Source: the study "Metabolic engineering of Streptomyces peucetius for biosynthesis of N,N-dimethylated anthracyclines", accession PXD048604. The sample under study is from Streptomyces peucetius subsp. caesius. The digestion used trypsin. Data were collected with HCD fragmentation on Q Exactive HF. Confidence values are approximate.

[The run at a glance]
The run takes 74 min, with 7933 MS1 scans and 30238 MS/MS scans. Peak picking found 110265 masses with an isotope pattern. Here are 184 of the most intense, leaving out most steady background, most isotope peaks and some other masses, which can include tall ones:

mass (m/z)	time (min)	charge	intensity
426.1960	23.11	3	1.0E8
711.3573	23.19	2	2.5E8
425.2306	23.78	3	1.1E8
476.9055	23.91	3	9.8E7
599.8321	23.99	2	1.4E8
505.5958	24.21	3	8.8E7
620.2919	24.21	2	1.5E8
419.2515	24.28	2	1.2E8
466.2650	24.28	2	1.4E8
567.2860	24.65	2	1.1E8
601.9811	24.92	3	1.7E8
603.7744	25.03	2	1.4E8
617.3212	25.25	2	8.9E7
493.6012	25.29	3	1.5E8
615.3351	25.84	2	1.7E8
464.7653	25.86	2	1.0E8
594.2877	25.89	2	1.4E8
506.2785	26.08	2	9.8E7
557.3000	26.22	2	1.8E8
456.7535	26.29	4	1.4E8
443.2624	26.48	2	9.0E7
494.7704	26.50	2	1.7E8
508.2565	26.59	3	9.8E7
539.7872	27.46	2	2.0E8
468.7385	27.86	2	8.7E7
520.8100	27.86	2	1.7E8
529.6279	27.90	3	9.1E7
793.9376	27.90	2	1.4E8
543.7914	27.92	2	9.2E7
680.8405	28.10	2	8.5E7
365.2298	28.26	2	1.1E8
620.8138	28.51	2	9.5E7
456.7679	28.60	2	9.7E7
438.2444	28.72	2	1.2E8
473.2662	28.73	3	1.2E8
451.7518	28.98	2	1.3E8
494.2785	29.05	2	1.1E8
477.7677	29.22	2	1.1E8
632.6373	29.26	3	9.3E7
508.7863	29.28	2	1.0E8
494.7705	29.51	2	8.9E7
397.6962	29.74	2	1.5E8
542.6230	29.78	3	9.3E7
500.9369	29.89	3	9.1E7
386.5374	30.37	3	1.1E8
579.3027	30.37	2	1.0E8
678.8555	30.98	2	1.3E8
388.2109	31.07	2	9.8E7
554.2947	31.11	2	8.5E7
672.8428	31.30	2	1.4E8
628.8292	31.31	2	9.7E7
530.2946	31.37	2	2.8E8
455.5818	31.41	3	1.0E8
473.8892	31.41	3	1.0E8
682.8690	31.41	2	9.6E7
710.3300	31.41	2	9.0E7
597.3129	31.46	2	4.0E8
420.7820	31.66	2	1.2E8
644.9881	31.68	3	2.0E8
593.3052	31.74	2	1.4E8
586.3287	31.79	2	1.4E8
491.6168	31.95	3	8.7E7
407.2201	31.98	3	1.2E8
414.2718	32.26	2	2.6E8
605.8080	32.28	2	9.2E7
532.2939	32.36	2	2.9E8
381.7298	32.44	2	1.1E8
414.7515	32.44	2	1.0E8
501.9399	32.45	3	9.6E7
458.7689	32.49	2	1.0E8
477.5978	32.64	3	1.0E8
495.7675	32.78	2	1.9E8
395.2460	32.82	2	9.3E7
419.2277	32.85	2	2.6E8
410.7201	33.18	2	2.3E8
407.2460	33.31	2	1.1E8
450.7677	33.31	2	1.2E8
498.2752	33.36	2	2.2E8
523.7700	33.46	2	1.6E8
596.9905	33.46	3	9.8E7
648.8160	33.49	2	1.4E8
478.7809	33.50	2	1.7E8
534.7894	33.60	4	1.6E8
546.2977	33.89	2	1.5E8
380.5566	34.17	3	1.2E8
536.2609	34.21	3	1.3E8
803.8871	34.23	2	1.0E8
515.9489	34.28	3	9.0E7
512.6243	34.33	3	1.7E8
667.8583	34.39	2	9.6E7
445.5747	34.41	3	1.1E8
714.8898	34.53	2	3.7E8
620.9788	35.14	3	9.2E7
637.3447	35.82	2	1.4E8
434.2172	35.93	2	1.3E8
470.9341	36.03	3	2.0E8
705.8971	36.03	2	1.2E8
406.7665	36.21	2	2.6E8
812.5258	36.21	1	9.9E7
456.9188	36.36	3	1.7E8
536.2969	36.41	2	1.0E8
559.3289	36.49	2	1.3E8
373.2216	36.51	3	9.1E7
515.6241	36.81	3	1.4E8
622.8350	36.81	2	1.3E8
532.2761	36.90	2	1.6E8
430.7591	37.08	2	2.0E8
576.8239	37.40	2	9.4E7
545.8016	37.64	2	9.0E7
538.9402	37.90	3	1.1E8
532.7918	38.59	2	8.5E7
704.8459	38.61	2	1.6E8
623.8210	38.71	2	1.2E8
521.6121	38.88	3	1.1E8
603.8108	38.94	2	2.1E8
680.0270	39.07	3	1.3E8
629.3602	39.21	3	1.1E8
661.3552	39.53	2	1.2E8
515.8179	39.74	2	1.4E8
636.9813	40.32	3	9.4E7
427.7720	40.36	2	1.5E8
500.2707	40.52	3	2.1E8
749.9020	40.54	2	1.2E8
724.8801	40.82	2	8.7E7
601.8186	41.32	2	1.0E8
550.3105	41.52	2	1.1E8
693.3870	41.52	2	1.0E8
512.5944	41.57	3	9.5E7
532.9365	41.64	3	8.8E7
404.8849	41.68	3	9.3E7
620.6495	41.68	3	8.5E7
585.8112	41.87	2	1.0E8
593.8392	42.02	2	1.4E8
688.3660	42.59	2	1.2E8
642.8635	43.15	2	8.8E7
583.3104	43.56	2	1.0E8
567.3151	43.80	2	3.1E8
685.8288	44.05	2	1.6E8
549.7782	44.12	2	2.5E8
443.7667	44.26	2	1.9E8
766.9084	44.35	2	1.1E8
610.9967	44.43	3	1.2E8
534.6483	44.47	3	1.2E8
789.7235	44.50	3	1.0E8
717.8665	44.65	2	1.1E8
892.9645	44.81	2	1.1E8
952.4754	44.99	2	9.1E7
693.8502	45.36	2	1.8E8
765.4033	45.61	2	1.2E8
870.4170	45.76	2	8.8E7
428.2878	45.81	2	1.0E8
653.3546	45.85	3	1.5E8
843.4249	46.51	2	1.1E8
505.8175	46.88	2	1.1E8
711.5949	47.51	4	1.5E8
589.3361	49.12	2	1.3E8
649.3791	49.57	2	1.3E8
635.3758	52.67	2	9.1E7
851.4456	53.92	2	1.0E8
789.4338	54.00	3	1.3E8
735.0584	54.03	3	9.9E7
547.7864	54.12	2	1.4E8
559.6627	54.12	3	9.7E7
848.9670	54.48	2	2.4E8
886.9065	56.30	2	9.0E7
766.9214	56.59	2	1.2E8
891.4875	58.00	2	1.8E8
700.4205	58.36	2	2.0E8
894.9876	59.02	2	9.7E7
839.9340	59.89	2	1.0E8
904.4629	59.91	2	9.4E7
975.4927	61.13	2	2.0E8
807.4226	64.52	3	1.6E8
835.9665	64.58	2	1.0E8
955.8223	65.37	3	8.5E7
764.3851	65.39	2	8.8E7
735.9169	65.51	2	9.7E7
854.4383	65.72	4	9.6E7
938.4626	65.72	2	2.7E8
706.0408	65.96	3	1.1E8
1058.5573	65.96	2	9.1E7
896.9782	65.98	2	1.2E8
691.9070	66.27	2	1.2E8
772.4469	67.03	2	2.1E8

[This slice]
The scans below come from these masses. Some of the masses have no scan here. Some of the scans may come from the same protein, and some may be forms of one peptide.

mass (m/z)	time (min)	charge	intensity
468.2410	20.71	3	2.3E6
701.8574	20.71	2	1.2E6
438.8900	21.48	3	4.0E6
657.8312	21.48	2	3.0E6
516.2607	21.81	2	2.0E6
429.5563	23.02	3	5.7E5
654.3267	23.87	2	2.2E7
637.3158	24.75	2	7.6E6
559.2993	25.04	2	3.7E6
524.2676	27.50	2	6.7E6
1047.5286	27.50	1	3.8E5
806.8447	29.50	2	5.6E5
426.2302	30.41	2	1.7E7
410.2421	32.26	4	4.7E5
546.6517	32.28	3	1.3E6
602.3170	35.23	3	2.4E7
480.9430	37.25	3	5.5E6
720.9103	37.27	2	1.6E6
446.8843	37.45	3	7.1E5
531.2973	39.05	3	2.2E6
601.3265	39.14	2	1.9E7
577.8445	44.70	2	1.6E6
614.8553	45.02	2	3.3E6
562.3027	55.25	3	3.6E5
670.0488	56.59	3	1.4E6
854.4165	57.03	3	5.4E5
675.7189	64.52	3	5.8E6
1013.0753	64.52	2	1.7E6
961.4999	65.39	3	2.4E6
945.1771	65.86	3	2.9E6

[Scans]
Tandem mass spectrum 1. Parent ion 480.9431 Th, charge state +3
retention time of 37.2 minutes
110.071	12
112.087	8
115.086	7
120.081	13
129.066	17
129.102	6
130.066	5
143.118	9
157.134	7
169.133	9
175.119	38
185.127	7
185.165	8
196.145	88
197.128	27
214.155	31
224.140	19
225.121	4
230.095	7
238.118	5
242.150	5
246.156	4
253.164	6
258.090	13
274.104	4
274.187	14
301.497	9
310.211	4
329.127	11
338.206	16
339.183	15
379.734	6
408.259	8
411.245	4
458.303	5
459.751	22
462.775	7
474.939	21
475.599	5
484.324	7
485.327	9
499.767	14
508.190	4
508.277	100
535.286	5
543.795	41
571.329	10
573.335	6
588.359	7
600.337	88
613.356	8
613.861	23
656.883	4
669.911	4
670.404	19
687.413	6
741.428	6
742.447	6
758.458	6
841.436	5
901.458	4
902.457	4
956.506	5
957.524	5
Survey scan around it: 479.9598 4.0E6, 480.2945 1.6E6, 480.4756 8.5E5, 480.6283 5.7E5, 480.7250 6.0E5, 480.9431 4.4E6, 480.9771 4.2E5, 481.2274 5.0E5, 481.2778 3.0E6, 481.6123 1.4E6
Peaks accounted for: y1 +R at 175.119 | y5 at 588.359 | y7 +AV at 758.458 | y7^2 at 379.734 | y8^2 +C(cam) at 459.751 | y9^2 +P at 508.277 | y10^2 +A at 543.795 | y11^2 +L at 600.337 | y12^2 +I at 656.883 | b2 +QI at 242.150 | y5-NH3 at 571.329 | y6-NH3 at 670.404 | y9-NH3^2 at 499.767 | y10-NH3^2 at 535.286 | b2-H2O at 224.140 | b2-NH3 at 225.121 | b3-NH3 at 338.206 | b4-H2O at 408.259 | a2 at 214.155 | p-H2O^3 at 474.939 | LA-CO internal at 157.134 | LA internal at 185.127 | PC(cam)-CO internal at 230.095 | PC(cam) internal at 258.090 | APC(cam) internal at 329.127 | R-NH3 immonium at 112.087
First choice: QILAPC(cam)AVGSLRR
Probability: 0.99

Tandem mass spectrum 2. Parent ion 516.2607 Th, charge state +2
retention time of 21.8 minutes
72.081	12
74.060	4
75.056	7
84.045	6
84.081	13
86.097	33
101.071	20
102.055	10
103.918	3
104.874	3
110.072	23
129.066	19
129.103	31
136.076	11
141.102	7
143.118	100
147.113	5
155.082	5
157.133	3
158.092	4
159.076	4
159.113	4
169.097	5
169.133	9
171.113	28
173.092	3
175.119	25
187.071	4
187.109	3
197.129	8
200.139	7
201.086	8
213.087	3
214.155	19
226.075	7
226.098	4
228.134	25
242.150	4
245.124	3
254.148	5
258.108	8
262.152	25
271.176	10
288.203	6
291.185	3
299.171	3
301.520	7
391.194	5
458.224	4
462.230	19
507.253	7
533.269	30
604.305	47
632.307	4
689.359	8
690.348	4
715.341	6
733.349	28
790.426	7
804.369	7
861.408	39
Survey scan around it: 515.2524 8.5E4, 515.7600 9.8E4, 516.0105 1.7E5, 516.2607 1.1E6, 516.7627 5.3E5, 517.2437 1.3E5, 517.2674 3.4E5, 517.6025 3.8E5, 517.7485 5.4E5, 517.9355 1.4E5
Peaks accounted for: y1 +R at 175.119 | y2 +S at 262.152 | y3 +E at 391.194 | y4 +A at 462.230 | y5 +A at 533.269 | y6 +A at 604.305 | y7 +E at 733.349 | y9 +GA at 861.408 | b2 +GI at 171.113 | b3 +G at 228.134 | b4 +A at 299.171 | y1-NH3 at 158.092 | y2-NH3 at 245.124 | y7-H2O at 715.341 | a2 at 143.118 | a3 at 200.139 | a4 at 271.176 | p-H2O^2 at 507.253 | GA-CO internal at 101.071 | GA internal at 129.066 | AE-CO internal at 173.092 | AE internal at 201.086 | IGA internal at 242.150 | GAE internal at 258.108 | E-H2O immonium at 84.045 | L/I immonium at 86.097 | E immonium at 102.055
First choice: GIGAEAAAESR
Probability: 0.99

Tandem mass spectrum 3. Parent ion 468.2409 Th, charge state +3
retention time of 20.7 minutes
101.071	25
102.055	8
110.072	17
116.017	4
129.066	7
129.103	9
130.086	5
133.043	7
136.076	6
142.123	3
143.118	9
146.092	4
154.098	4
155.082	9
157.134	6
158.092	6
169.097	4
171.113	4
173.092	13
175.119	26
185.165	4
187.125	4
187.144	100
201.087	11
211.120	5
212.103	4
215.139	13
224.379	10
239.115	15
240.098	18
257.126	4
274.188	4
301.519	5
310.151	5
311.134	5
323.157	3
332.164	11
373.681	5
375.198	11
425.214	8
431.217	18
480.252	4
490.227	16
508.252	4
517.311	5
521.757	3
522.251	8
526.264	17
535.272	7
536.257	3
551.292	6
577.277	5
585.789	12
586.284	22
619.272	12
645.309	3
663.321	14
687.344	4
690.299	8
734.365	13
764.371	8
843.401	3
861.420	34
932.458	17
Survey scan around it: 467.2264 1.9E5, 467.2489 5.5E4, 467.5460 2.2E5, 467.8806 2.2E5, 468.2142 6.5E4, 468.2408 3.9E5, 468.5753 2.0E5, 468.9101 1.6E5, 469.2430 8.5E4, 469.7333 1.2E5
Peaks accounted for: y1 +R at 175.119 | y3 +SY at 425.214 | y4 +T at 526.264 | y5 +H at 663.321 | y5^2 at 332.164 | y6 +T at 764.371 | y7 +P at 861.420 | y7^2 at 431.217 | y8 +A at 932.458 | b2 +TL at 215.139 | y1-NH3 at 158.092 | y4-H2O at 508.252 | y5-H2O at 645.309 | y5-H2O^2 at 323.157 | y6-H2O^2 at 373.681 | y9-H2O^2 at 521.757 | y9-NH3^2 at 522.251 | y10-H2O^2 at 585.789 | y10-NH3^2 at 586.284 | a2 at 187.144 | AP internal at 169.097 | TH-CO internal at 211.120 | TH internal at 239.115 | QQ internal at 257.126 | Q immonium at 101.071 | H immonium at 110.072 | Y immonium at 136.076
First choice: TLQQAPTHTSYR
Probability: 0.99
Probably mixed in: AGHTLAC(cam)AEDAER, 3+, precursor 467.55. Ions: b2 at 129.066 | y3 at 375.198 | y4 at 490.227 | b6 at 551.292 | y5 at 619.272

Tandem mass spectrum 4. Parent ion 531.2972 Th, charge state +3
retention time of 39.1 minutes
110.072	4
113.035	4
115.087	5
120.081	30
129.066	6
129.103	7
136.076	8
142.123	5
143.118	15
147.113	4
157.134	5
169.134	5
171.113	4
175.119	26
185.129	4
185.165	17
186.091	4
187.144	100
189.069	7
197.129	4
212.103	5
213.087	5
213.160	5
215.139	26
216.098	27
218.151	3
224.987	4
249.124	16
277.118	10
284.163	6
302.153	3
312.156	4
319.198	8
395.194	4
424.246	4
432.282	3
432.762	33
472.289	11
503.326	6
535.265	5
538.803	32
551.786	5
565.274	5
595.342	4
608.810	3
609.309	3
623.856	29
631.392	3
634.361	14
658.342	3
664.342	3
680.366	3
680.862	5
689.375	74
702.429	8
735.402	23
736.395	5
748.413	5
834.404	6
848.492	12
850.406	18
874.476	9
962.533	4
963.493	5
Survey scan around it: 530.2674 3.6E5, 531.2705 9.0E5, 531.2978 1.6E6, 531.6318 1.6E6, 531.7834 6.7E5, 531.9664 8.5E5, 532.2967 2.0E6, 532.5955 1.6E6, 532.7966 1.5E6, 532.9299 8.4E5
Peaks accounted for: y1 +R at 175.119 | y4 +PTV at 472.289 | y7^2 +VHR at 432.762 | y9^2 +PD at 538.803 | y10^2 +L at 595.342 | y11^2 +G at 623.856 | y12^2 +M at 689.375 | b2 +TL at 215.139 | y7-NH3^2 at 424.246 | y12-H2O^2 at 680.366 | y12-NH3^2 at 680.862 | b2-H2O at 197.129 | a2 at 187.144 | GL-CO internal at 143.118 | GL internal at 171.113 | MG internal at 189.069 | PD internal at 213.087 | LMG internal at 302.153 | PDV internal at 312.156 | H immonium at 110.072
First choice: TLMGLPDVHRPTVR
Probability: 0.99

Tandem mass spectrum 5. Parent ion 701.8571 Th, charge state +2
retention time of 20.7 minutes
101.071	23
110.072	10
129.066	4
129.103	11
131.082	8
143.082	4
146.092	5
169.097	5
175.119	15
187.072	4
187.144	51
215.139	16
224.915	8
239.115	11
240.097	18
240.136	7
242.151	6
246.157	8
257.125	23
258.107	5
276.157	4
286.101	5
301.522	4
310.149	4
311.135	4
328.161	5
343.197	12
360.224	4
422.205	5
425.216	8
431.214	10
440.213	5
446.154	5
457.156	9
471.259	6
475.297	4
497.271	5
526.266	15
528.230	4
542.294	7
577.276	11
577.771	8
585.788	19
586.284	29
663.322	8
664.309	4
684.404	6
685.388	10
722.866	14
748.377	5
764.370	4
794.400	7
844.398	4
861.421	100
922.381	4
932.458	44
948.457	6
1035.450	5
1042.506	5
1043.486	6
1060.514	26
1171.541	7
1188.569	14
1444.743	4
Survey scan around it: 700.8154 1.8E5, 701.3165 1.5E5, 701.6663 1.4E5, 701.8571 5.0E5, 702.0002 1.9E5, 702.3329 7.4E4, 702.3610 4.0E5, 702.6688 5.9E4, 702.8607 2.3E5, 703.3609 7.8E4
Same neutral mass as scan 3, at another charge and at about the same time. The peaks in common include scan 3's y1, y3, y4, y5, y6, y7, y7^2 and y8.
Peaks accounted for: y1 +R at 175.119 | y3 +SY at 425.216 | y4 +T at 526.266 | y5 +H at 663.322 | y6 +T at 764.370 | y7 +P at 861.421 | y7^2 at 431.214 | y8 +A at 932.458 | y9 +Q at 1060.514 | y10 +Q at 1188.569 | b2 +TL at 215.139 | b3 +Q at 343.197 | b4 +Q at 471.259 | b5 +A at 542.294 | y7-NH3 at 844.398 | y7-H2O^2 at 422.205 | y9-H2O at 1042.506 | y9-NH3 at 1043.486 | y10-NH3 at 1171.541 | y10-H2O^2 at 585.788 | y10-NH3^2 at 586.284 | a2 at 187.144 | AP internal at 169.097 | TH internal at 239.115 | LQ internal at 242.151 | QQ internal at 257.125 | QQA internal at 328.161 | Q immonium at 101.071 | H immonium at 110.072
First choice: TLQQAPTHTSYR
Probability: 0.99

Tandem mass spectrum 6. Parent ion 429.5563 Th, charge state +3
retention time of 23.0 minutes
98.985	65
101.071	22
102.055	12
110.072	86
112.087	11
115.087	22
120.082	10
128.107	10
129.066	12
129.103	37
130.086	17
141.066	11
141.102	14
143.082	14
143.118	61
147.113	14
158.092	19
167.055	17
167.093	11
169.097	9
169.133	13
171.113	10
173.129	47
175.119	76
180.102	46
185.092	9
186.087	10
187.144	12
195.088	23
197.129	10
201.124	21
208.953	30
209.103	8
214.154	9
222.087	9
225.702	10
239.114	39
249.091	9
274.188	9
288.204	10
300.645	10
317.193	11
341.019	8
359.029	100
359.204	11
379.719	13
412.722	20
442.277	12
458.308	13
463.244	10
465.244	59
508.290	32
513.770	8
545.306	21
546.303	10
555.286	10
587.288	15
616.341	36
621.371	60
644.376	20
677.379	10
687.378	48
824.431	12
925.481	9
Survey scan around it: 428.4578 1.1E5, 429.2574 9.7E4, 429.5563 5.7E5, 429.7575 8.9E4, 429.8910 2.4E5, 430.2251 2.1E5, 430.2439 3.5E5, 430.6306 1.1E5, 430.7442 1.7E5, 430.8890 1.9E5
Peaks accounted for: y1 +R at 175.119 | y3 +AA at 317.193 | y5 +DL at 545.306 | y6 +A at 616.341 | y7 +A at 687.378 | y8 +H at 824.431 | y8^2 at 412.722 | y9 +T at 925.481 | y9^2 at 463.244 | y10^2 +T at 513.770 | y11^2 +M(ox) at 587.288 | b5^2 at 300.645 | y1-NH3 at 158.092 | y11-CH4SO^2 at 555.286 | b2-CH4SO at 197.129 | H immonium at 110.072 | R-NH3 immonium at 112.087
First choice: IM(ox)TTHAADLAAR
Probability: 0.99

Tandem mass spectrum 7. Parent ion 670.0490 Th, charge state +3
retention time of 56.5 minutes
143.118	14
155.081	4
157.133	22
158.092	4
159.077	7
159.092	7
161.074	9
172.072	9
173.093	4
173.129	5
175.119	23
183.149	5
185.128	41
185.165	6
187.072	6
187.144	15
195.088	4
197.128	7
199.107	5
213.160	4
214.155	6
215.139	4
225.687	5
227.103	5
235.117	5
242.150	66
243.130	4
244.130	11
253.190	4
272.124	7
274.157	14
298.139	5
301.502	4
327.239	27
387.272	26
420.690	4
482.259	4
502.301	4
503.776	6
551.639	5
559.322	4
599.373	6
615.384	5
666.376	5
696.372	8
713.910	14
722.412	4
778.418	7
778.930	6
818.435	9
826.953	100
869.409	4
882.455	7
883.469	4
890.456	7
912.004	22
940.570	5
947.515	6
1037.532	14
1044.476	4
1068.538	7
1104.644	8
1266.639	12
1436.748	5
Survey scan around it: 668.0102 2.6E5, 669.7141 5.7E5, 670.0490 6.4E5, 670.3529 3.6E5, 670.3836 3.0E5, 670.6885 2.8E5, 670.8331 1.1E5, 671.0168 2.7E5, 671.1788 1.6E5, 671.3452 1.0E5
Peaks accounted for: y1 +R at 175.119 | y3 +LV at 387.272 | y4 +D at 502.301 | y5 +L at 615.384 | y12^2 at 713.910 | y13^2 +Q(deam) at 778.418 | y14^2 +P at 826.953 | y16^2 +GL at 912.004 | y17^2 +A at 947.515 | b2 +LA at 185.128 | b3 +G at 242.150 | y1-NH3 at 158.092 | y14-NH3^2 at 818.435 | a2 at 157.133 | a3 at 214.155 | VL-CO internal at 185.165 | PQ(deam)-CO internal at 199.107 | VL internal at 213.160 | PQ(deam) internal at 227.103 | PQ(deam)A internal at 298.139
First choice: LAGLPQ(deam)AEREQVVLDLVR at M+1
Probability: 0.75
Next best: something else [0.25]

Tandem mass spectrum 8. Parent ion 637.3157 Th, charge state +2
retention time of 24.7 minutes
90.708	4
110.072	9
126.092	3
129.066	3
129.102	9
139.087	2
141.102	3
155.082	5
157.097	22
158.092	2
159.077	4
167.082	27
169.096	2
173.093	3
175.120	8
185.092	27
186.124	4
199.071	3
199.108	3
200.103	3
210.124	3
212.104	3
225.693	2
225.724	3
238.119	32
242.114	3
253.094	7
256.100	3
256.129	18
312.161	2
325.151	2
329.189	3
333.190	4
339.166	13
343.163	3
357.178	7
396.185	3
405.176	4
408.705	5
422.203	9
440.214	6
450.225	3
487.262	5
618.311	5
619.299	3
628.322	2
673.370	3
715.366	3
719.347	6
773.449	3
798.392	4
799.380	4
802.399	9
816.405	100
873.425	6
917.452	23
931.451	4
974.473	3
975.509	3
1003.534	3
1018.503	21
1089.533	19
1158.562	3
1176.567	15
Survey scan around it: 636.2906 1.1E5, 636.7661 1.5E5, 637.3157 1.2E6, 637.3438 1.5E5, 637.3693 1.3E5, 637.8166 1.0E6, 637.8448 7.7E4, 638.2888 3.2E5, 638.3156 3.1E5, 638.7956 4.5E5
Peaks accounted for: y1 +R at 175.120 | y3 +GP at 329.189 | y5 +SA at 487.262 | y6 +M at 618.311 | y7 +T at 719.347 | y8 +P at 816.405 | y8^2 at 408.705 | y9 +T at 917.452 | y10 +T at 1018.503 | y11 +A at 1089.533 | y12 +S at 1176.567 | b2 +PS at 185.092 | b3 +A at 256.129 | b4 +T at 357.178 | y1-NH3 at 158.092 | y3-NH3 at 312.161 | y8-H2O at 798.392 | y8-NH3 at 799.380 | y9-H2O^2 at 450.225 | y12-H2O at 1158.562 | b2-H2O at 167.082 | b3-H2O at 238.119 | b4-H2O at 339.166 | b5-H2O at 440.214 | a2 at 157.097 | AG internal at 129.066 | GP internal at 155.082 | SA internal at 159.077 | AT internal at 173.093 | TP internal at 199.108
First choice: PSATTPTMSAGPR
Probability: 0.99

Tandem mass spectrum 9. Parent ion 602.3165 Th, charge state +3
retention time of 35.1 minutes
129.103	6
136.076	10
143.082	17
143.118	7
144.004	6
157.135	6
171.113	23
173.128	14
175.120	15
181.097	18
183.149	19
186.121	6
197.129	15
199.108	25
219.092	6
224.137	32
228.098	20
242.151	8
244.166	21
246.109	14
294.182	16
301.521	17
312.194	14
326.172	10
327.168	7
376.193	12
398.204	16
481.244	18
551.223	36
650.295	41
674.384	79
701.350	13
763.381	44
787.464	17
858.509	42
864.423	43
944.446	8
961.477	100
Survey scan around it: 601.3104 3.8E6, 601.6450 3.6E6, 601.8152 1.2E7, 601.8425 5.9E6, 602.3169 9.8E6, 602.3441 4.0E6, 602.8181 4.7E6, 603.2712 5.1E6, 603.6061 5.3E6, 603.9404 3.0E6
Peaks accounted for: none made
First choice: no reliable match
Some peaks fit a peptide that may have been co-isolated: AAVPTLVSC(cam)ER, 2+, precursor 601.82. Ions: b2 at 143.082 | y1 at 175.120 | b3 at 242.151 | y4 at 551.223 | y5 at 650.295 | y6 at 763.381 | y7 at 864.423 | y8 at 961.477

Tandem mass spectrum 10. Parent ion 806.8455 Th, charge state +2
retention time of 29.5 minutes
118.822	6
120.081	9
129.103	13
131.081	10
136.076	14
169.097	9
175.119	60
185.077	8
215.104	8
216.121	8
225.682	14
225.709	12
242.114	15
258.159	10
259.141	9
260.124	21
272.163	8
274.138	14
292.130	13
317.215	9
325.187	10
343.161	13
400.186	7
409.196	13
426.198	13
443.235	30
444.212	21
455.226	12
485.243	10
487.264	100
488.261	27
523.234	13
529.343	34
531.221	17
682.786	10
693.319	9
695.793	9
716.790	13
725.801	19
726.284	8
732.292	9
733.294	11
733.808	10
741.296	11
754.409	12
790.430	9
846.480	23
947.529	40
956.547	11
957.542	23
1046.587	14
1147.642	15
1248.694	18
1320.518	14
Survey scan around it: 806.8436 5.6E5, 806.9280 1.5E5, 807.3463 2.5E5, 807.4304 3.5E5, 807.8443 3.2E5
Peaks accounted for: none made
First choice: unassigned

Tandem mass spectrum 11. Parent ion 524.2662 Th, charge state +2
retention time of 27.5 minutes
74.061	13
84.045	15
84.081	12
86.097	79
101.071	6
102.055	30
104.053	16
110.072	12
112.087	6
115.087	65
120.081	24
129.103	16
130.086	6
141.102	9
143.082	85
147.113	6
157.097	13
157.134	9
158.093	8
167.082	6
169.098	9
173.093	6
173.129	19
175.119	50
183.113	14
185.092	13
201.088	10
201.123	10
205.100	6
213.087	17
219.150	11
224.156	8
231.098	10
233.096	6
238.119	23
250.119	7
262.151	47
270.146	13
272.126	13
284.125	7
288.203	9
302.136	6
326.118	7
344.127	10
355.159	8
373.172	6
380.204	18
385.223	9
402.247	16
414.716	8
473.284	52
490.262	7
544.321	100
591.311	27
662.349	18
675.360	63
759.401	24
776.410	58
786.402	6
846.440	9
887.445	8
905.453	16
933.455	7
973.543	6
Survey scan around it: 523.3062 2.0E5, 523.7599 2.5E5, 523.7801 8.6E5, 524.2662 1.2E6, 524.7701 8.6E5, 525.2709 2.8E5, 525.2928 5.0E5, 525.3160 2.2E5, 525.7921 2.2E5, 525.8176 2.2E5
Peaks accounted for: y1 +R at 175.119 | y2 +L at 288.203 | y3 +N at 402.247 | y4 +A at 473.284 | y5 +A at 544.321 | y6 +M at 675.360 | y7 +T at 776.410 | y8 +E at 905.453 | b2 +AA at 143.082 | b3 +E at 272.126 | b4 +T at 373.172 | y1-NH3 at 158.093 | y3-NH3 at 385.223 | y8-H2O at 887.445 | b4-H2O at 355.159 | a2 at 115.087 | AE-CO internal at 173.093 | AE internal at 201.088 | TM-CO internal at 205.100 | ET-H2O internal at 213.087 | ET internal at 231.098 | TM internal at 233.096 | AET-H2O internal at 284.125 | AET internal at 302.136 | T immonium at 74.061 | E-H2O immonium at 84.045 | L/I immonium at 86.097 | E immonium at 102.055 | M immonium at 104.053 | R-NH3 immonium at 112.087
First choice: AAETMAANLR
Probability: 0.99

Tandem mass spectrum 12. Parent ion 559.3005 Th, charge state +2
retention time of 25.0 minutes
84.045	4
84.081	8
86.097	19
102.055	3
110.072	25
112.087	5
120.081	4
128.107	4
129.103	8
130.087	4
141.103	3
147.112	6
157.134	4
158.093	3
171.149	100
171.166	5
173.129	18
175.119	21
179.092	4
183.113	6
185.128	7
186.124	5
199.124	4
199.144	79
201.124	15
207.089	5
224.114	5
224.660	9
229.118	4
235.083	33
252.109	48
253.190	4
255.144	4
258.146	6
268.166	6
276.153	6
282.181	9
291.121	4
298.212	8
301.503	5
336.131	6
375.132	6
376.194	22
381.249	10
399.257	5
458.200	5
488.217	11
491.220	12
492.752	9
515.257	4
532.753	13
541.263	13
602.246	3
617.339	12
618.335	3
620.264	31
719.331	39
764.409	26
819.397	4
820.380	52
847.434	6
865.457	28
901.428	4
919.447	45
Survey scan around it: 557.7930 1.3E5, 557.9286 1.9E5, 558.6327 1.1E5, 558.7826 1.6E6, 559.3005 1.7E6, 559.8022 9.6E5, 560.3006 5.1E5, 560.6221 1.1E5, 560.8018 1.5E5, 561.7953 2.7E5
Peaks accounted for: y1 +R at 175.119 | y3 +NS at 376.194 | y4 +D at 491.220 | y5 +E at 620.264 | y6 +V at 719.331 | y7 +T at 820.380 | y8 +V at 919.447 | b2 +VV at 199.144 | b3 +V at 298.212 | b4 +T at 399.257 | y1-NH3 at 158.093 | b4-H2O at 381.249 | a2 at 171.149 | VT-CO internal at 173.129 | VT-H2O internal at 183.113 | VT internal at 201.124 | VE internal at 229.118 | E-H2O immonium at 84.045 | E immonium at 102.055 | R-NH3 immonium at 112.087
First choice: VVVTVEDNSR
Probability: 0.90

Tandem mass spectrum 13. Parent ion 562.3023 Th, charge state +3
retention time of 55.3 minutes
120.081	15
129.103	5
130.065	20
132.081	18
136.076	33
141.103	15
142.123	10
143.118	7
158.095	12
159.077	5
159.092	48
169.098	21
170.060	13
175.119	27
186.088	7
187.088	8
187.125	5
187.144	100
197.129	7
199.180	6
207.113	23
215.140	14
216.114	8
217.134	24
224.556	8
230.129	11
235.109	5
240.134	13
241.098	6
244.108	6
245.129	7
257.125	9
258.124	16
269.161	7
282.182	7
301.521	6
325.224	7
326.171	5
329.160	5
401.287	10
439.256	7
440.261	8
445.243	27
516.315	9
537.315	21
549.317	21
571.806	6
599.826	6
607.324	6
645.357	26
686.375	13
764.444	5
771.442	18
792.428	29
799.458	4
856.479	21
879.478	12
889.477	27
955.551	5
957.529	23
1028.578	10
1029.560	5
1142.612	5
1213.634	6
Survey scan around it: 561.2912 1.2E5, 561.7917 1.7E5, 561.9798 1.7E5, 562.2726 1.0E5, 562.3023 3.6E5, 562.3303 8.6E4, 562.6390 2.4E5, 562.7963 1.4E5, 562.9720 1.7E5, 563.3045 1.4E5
Peaks accounted for: y1 +R at 175.119 | y4 +NLF at 549.317 | y5 +H at 686.375 | y6 +L at 799.458 | y7 +G at 856.479 | y8 +T at 957.529 | y9 +A at 1028.578 | y10 +N at 1142.612 | y10^2 at 571.806 | y11 +A at 1213.634 | y11^2 at 607.324 | y14^2 +IWA at 792.428 | b2 +TI at 215.140 | y1-NH3 at 158.095 | b2-H2O at 197.129 | a2 at 187.144 | TG internal at 159.077 | AN internal at 186.088 | WA-CO internal at 230.129 | AAN internal at 257.125 | WA internal at 258.124 | WAA internal at 329.160 | F immonium at 120.081 | W immonium at 159.092
First choice: TIWAANATGLHNLFR
Probability: 0.99

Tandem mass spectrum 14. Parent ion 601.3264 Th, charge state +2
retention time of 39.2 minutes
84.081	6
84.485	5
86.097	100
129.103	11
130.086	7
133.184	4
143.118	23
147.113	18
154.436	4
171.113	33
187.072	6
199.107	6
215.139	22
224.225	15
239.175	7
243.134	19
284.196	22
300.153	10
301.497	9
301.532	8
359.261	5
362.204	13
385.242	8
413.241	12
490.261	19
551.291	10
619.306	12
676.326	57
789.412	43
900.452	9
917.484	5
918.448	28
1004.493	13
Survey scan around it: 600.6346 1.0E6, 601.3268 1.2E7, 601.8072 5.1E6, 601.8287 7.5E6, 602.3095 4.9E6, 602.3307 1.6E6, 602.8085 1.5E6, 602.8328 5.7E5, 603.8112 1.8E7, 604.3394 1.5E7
Peaks accounted for: y1 +K at 147.113 | y4 +SGA at 362.204 | y6 +GA at 490.261 | y7 +E at 619.306 | y8 +G at 676.326 | y9 +I at 789.412 | y10 +E at 918.448 | b2 +GL at 171.113 | b3 +I at 284.196 | b4 +E at 413.241 | y1-H2O at 129.103 | y1-NH3 at 130.086 | y10-H2O at 900.452 | a2 at 143.118 | a4 at 385.242 | GE internal at 187.072 | IE-CO internal at 215.139 | IE internal at 243.134 | K-NH3 immonium at 84.081 | L/I immonium at 86.097
First choice: GLIEIGEGASGAK
Probability: 0.99

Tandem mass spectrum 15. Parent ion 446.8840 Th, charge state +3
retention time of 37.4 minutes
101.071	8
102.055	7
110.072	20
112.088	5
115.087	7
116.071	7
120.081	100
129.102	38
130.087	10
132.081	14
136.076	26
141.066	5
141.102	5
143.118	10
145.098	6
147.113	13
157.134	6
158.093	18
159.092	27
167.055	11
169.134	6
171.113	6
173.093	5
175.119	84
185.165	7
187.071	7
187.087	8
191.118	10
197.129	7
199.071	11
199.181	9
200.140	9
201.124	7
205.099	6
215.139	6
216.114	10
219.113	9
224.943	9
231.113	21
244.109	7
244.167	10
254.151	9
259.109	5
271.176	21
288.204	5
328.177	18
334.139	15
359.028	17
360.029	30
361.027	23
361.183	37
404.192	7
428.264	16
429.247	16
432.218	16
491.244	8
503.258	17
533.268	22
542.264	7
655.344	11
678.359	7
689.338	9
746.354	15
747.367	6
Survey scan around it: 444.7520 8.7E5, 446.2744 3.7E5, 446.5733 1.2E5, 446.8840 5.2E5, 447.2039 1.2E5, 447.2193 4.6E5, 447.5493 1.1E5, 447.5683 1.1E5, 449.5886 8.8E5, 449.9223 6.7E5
Peaks accounted for: none made
First choice: no reliable match

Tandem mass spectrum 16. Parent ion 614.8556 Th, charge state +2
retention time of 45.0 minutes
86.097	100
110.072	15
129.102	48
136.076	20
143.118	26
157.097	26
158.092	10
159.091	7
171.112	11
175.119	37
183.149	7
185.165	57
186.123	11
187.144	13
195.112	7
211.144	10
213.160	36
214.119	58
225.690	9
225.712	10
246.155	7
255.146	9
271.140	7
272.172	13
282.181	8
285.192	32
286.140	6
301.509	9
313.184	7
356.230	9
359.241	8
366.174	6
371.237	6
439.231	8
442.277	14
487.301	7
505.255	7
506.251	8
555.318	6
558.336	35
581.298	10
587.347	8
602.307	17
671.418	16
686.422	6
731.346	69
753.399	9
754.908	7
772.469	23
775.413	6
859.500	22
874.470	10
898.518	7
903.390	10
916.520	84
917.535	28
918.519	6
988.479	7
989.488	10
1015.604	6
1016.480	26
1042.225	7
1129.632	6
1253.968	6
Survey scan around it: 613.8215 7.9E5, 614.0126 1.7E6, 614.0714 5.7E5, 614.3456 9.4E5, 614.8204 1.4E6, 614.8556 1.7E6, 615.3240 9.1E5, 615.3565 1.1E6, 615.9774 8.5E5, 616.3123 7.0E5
Peaks accounted for: y1 +R at 175.119 | y3 +AL at 359.241 | y4 +Q at 487.301 | y5 +A at 558.336 | y6 +I at 671.418 | y7 +T at 772.469 | y8 +S at 859.500 | y9 +G at 916.520 | y12 +GGV at 1129.632 | b2 +VG at 157.097 | b3 +G at 214.119 | b4 +V at 313.184 | y1-NH3 at 158.092 | y9-H2O at 898.518 | b6-H2O at 439.231 | a2 at 129.102 | a3 at 186.123 | a4 at 285.192 | AQA internal at 271.140 | L/I immonium at 86.097
First choice: VGGVGSTIAQALR
Probability: 0.99

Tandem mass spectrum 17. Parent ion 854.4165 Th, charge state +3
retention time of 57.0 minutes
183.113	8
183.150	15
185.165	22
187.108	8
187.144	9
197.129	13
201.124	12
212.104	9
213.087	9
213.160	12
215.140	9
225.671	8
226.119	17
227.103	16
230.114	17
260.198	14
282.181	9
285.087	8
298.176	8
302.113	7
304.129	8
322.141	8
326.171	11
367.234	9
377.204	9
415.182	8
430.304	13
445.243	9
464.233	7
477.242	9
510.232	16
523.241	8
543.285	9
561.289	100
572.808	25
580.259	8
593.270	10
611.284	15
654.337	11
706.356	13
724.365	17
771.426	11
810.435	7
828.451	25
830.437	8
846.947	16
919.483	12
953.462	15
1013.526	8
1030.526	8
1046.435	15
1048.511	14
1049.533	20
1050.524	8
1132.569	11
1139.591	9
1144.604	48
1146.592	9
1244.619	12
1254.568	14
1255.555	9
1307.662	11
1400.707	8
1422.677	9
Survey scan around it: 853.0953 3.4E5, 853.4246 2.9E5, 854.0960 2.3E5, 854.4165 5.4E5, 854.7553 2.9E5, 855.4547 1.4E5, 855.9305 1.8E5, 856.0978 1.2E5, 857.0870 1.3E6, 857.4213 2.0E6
Peaks accounted for: y2 +LK at 260.198 | y3^2 +L at 187.144 | y4 +G at 430.304 | y8 at 919.483 | y10 +PQ at 1144.604 | y10^2 at 572.808 | y11 +Y at 1307.662 | y11^2 at 654.337 | y12 +D at 1422.677 | b5 at 510.232 | b6 +T at 611.284 | b7 +I at 724.365 | b9 +TQ at 953.462 | b9^2 at 477.242 | b11 +WD at 1254.568 | y9-NH3 at 1030.526 | b6-H2O at 593.270 | b7-H2O at 706.356
First choice: HTDGVTITQWDYPQC(cam)ESLGLLK
Probability: 0.99

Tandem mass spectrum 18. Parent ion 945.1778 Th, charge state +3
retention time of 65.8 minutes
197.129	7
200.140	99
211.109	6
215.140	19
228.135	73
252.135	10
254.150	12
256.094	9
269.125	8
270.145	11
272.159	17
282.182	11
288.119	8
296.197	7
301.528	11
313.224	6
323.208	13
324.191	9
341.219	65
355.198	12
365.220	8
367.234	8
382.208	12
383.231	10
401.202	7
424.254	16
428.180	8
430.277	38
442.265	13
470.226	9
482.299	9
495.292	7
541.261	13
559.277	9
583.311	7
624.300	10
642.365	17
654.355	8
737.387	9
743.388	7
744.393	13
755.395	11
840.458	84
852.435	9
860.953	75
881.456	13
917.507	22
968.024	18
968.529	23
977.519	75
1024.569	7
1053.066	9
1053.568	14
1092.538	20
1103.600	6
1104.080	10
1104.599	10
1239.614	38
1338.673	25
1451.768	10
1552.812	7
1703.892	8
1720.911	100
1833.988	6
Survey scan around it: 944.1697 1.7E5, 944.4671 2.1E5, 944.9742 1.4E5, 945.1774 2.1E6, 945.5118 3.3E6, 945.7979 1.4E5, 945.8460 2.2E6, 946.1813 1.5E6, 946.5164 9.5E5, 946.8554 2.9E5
Peaks accounted for: y4 at 430.277 | y6 +PD at 642.365 | y8 +PT at 840.458 | y9 +H at 977.519 | y10 +D at 1092.538 | y11 +F at 1239.614 | y12 +V at 1338.673 | y13 +L at 1451.768 | y14 +T at 1552.812 | y16 +PA at 1720.911 | y16^2 at 860.953 | y17 +L at 1833.988 | y17^2 at 917.507 | y18^2 +T at 968.024 | y19^2 +L at 1024.569 | y20^2 +G at 1053.066 | y21^2 +T at 1103.600 | b2 +NL at 228.135 | b3 +L at 341.219 | b4 +T at 442.265 | y16-NH3 at 1703.892 | y16-NH3^2 at 852.435 | b2-NH3 at 211.109 | b3-H2O at 323.208 | b3-NH3 at 324.191 | b4-H2O at 424.254 | b5-H2O at 495.292 | a2 at 200.140 | a3 at 313.224 | LT-H2O internal at 197.129 | LT internal at 215.140 | PAT-H2O internal at 252.135 | TGL-H2O internal at 254.150 | PAT internal at 270.145 | TGL internal at 272.159 | LPA internal at 282.182 | TAD internal at 288.119 | TLPA internal at 383.231 | LTAD internal at 401.202 | PATLV internal at 482.299 | y18^2 isotope at 968.529 | y20^2 isotope at 1053.568
First choice: NLLTADTGLTLPATLVFDHPTPDAIAR
Probability: 0.99

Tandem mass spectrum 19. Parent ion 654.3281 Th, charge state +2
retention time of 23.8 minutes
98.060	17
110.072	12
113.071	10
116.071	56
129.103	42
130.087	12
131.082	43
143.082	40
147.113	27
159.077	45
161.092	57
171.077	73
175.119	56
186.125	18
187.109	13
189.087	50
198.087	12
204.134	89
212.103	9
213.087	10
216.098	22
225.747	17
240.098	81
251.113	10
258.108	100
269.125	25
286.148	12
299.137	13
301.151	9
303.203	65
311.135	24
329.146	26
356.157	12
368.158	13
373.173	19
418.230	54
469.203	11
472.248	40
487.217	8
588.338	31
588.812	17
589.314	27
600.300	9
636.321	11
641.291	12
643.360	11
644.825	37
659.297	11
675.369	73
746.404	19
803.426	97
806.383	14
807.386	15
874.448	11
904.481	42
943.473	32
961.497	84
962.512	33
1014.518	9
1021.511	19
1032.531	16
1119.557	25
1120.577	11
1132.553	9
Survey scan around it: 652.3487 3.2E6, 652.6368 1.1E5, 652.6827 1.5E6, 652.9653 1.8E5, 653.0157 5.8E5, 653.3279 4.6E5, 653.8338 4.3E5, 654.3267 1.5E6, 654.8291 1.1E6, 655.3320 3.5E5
Peaks accounted for: y1 +K at 147.113 | y2 +G at 204.134 | y3 +V at 303.203 | y4 +D at 418.230 | y6 +GI at 588.338 | y7 +S at 675.369 | y8 +A at 746.404 | y9 +G at 803.426 | y10 +T at 904.481 | y11 +G at 961.497 | y12 +A at 1032.531 | y13 +S at 1119.557 | b2 +ST at 189.087 | y1-H2O at 129.103 | y1-NH3 at 130.087 | y2-H2O at 186.125 | y2-NH3 at 187.109 | y11-H2O^2 at 472.248 | y12-H2O at 1014.518 | b2-H2O at 171.077 | b3-H2O at 258.108 | b4-H2O at 329.146 | b6-H2O at 487.217 | a2 at 161.092 | SA-CO internal at 131.082 | SA internal at 159.077 | SAG-H2O internal at 198.087 | SAG internal at 216.098 | SGID internal at 373.173
First choice: STSAGTGASGIDVGK
Probability: 0.99

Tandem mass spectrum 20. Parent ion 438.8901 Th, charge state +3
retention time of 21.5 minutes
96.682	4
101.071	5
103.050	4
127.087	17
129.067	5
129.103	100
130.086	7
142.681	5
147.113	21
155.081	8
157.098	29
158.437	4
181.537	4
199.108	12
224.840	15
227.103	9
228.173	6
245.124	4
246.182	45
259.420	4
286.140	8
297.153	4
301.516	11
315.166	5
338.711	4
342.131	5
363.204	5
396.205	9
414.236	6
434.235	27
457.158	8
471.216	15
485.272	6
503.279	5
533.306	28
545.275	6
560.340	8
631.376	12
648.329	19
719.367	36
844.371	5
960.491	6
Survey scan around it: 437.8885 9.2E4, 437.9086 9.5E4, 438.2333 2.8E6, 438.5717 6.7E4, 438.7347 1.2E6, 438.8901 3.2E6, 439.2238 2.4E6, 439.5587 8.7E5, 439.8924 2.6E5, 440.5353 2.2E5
Peaks accounted for: y1 +K at 147.113 | y2 +V at 246.182 | y5 +AKD at 560.340 | y6 +A at 631.376 | y9 +DDV at 960.491 | y10^2 +E at 545.275 | y11^3 +P at 396.205 | b2 +AG at 129.067 | y1-H2O at 129.103 | y1-NH3 at 130.086 | y8-H2O^2 at 414.236 | a2 at 101.071 | DVA internal at 286.140 | AKD internal at 315.166 | PED internal at 342.131 | PEDD internal at 457.158
First choice: AGPEDDVAAKDVK
Probability: 0.99

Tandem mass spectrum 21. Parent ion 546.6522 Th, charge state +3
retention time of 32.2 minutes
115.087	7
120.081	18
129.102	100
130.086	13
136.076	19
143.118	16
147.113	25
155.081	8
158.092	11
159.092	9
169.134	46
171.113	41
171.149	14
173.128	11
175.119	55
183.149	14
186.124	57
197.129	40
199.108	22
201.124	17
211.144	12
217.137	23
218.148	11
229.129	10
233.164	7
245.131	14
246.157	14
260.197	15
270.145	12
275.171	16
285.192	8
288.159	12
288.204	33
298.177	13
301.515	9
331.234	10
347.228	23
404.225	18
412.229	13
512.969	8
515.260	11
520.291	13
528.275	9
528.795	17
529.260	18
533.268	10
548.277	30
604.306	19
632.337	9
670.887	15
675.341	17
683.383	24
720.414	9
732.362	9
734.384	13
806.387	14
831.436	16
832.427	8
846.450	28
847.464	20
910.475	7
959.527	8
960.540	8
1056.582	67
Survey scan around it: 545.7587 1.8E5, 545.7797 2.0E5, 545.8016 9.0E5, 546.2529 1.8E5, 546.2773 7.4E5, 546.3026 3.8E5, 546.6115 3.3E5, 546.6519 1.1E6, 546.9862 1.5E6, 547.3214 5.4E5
Peaks accounted for: y1 +K at 147.113 | y2 +A at 218.148 | y3 +G at 275.171 | y4 +H at 412.229 | y7 +GTL at 683.383 | y8 +Y at 846.450 | y9 +L at 959.527 | y10 +P at 1056.582 | y10^2 at 528.795 | y13^2 +VGK at 670.887 | y14^2 +V at 720.414 | y15^3 +P at 512.969 | b2 +TP at 199.108 | b3 +V at 298.177 | y1-H2O at 129.102 | y1-NH3 at 130.086 | y2-NH3 at 201.124 | a2 at 171.113 | VGK internal at 285.192 | Y immonium at 136.076
First choice: TPVVGKPLYGTLHGAK
Probability: 0.99

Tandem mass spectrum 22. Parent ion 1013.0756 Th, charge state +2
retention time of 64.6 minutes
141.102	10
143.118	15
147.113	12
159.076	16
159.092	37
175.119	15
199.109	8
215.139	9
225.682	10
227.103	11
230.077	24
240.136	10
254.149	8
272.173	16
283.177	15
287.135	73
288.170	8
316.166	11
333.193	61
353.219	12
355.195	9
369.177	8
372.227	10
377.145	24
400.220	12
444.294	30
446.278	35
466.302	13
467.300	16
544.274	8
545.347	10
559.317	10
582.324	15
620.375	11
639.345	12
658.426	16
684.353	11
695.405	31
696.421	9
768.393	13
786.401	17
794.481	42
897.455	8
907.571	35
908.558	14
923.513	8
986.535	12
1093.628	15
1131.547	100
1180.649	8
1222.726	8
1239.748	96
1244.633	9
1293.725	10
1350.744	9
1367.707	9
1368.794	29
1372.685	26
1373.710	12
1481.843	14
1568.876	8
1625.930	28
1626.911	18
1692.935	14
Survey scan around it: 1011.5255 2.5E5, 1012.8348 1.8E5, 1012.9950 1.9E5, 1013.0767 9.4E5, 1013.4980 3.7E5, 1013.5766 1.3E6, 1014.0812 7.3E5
Peaks accounted for: y1 +K at 147.113 | y2 +W at 333.193 | y3 +L at 446.278 | y4 +V at 545.347 | y5 +L at 658.426 | y11 at 1239.748 | y11^2 at 620.375 | y12 +E at 1368.794 | y15 +GSL at 1625.930 | b2 +TG at 159.076 | b3 +Q at 287.135 | b4 +I at 400.220 | b6 +GS at 544.274 | b8 +LE at 786.401 | b14 at 1367.707 | y2-NH3 at 316.166 | y11-NH3 at 1222.726 | b7-H2O at 639.345 | b8-H2O at 768.393 | b12-H2O^2 at 582.324 | a4 at 372.227 | EP-CO internal at 199.109 | EP internal at 227.103 | PGK internal at 283.177 | PGKLA internal at 467.300 | W immonium at 159.092
First choice: TGQIGSLEPGKLADLVLWK
Probability: 0.99

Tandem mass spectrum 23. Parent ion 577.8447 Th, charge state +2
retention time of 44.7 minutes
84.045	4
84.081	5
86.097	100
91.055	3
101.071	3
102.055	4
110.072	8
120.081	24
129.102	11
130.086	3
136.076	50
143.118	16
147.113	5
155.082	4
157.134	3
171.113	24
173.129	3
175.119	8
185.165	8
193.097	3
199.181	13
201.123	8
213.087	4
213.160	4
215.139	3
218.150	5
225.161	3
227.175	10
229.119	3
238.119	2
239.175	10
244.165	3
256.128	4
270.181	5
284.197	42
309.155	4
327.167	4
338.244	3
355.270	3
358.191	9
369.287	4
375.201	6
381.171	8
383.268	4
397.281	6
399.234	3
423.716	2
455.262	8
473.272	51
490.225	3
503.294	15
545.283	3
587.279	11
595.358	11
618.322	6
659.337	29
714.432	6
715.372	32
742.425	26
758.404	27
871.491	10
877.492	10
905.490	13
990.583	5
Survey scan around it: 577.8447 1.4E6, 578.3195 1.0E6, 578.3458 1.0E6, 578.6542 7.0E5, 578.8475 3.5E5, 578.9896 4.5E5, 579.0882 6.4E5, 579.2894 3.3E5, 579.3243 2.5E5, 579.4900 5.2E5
Peaks accounted for: y1 +K at 147.113 | y2 +A at 218.150 | y5 +PGT at 473.272 | y7 +GE at 659.337 | y8 +V at 758.404 | y9 +L at 871.491 | b2 +GL at 171.113 | b3 +L at 284.197 | b4 +L at 397.281 | y1-H2O at 129.102 | y1-NH3 at 130.086 | y2-NH3 at 201.123 | y5-H2O at 455.262 | a2 at 143.118 | a4 at 369.287 | PG internal at 155.082 | LV-CO internal at 185.165 | LL-CO internal at 199.181 | LV internal at 213.160 | LL internal at 227.175 | PGT-H2O internal at 238.119 | PGT internal at 256.128 | LVG internal at 270.181 | PGTA internal at 327.167 | LLVG internal at 383.268 | E-H2O immonium at 84.045 | K-NH3 immonium at 84.081 | L/I immonium at 86.097 | E immonium at 102.055
First choice: GLLLVGEPGTAK
Probability: 0.99
Probably mixed in: RLEPVFYIPDAERK, 3+, precursor 578.32. Ions: b3 at 399.234 | y4 at 503.294 | b5 at 595.358 | y5 at 618.322 | y6 at 715.372 | b6 at 742.425 | b7 at 905.490

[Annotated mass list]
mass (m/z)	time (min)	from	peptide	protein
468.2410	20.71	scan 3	TLQQAPTHTSYR	-
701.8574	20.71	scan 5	TLQQAPTHTSYR	-
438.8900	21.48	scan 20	AGPEDDVAAKDVK	-
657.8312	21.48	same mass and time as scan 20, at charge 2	AGPEDDVAAKDVK	-
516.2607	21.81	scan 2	GIGAEAAAESR	-
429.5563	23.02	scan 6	IM(ox)TTHAADLAAR	-
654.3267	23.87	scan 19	STSAGTGASGIDVGK	-
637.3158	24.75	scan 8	PSATTPTMSAGPR	-
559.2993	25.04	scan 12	VVVTVEDNSR	dxs
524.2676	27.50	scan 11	AAETMAANLR	-
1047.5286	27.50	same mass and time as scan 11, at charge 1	AAETMAANLR	-
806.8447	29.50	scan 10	no label	-
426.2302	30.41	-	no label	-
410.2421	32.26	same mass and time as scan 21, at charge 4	TPVVGKPLYGTLHGAK	dxs
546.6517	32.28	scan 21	TPVVGKPLYGTLHGAK	dxs
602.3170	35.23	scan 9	no label	-
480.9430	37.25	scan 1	QILAPC(cam)AVGSLRR	-
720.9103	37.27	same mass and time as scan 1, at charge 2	QILAPC(cam)AVGSLRR	-
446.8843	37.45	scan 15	no label	-
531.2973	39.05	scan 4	TLMGLPDVHRPTVR	-
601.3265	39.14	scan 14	GLIEIGEGASGAK	-
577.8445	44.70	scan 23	GLLLVGEPGTAK	-
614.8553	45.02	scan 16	VGGVGSTIAQALR	dxs
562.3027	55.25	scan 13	TIWAANATGLHNLFR	dnaE
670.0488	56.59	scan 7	LAGLPQ(deam)AEREQVVLDLVR at M+1 (uncertain)	-
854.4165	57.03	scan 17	HTDGVTITQWDYPQC(cam)ESLGLLK	dnaE
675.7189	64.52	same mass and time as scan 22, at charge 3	TGQIGSLEPGKLADLVLWK	-
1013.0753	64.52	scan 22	TGQIGSLEPGKLADLVLWK	-
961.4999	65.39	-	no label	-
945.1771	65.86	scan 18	NLLTADTGLTLPATLVFDHPTPDAIAR	-

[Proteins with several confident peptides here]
- Scans 12, 16 and 21: 3 peptides of 1-deoxy-D-xylulose-5-phosphate synthase (dxs, A0ABY6ILQ8). These scans cover residues 210-225 and 551-573 of its 635 residues.
- Scans 13 and 17: 2 peptides of DNA polymerase III subunit alpha (dnaE, A0ABY6I3P7). These scans cover residues 105-119 and 558-579 of its 1179 residues.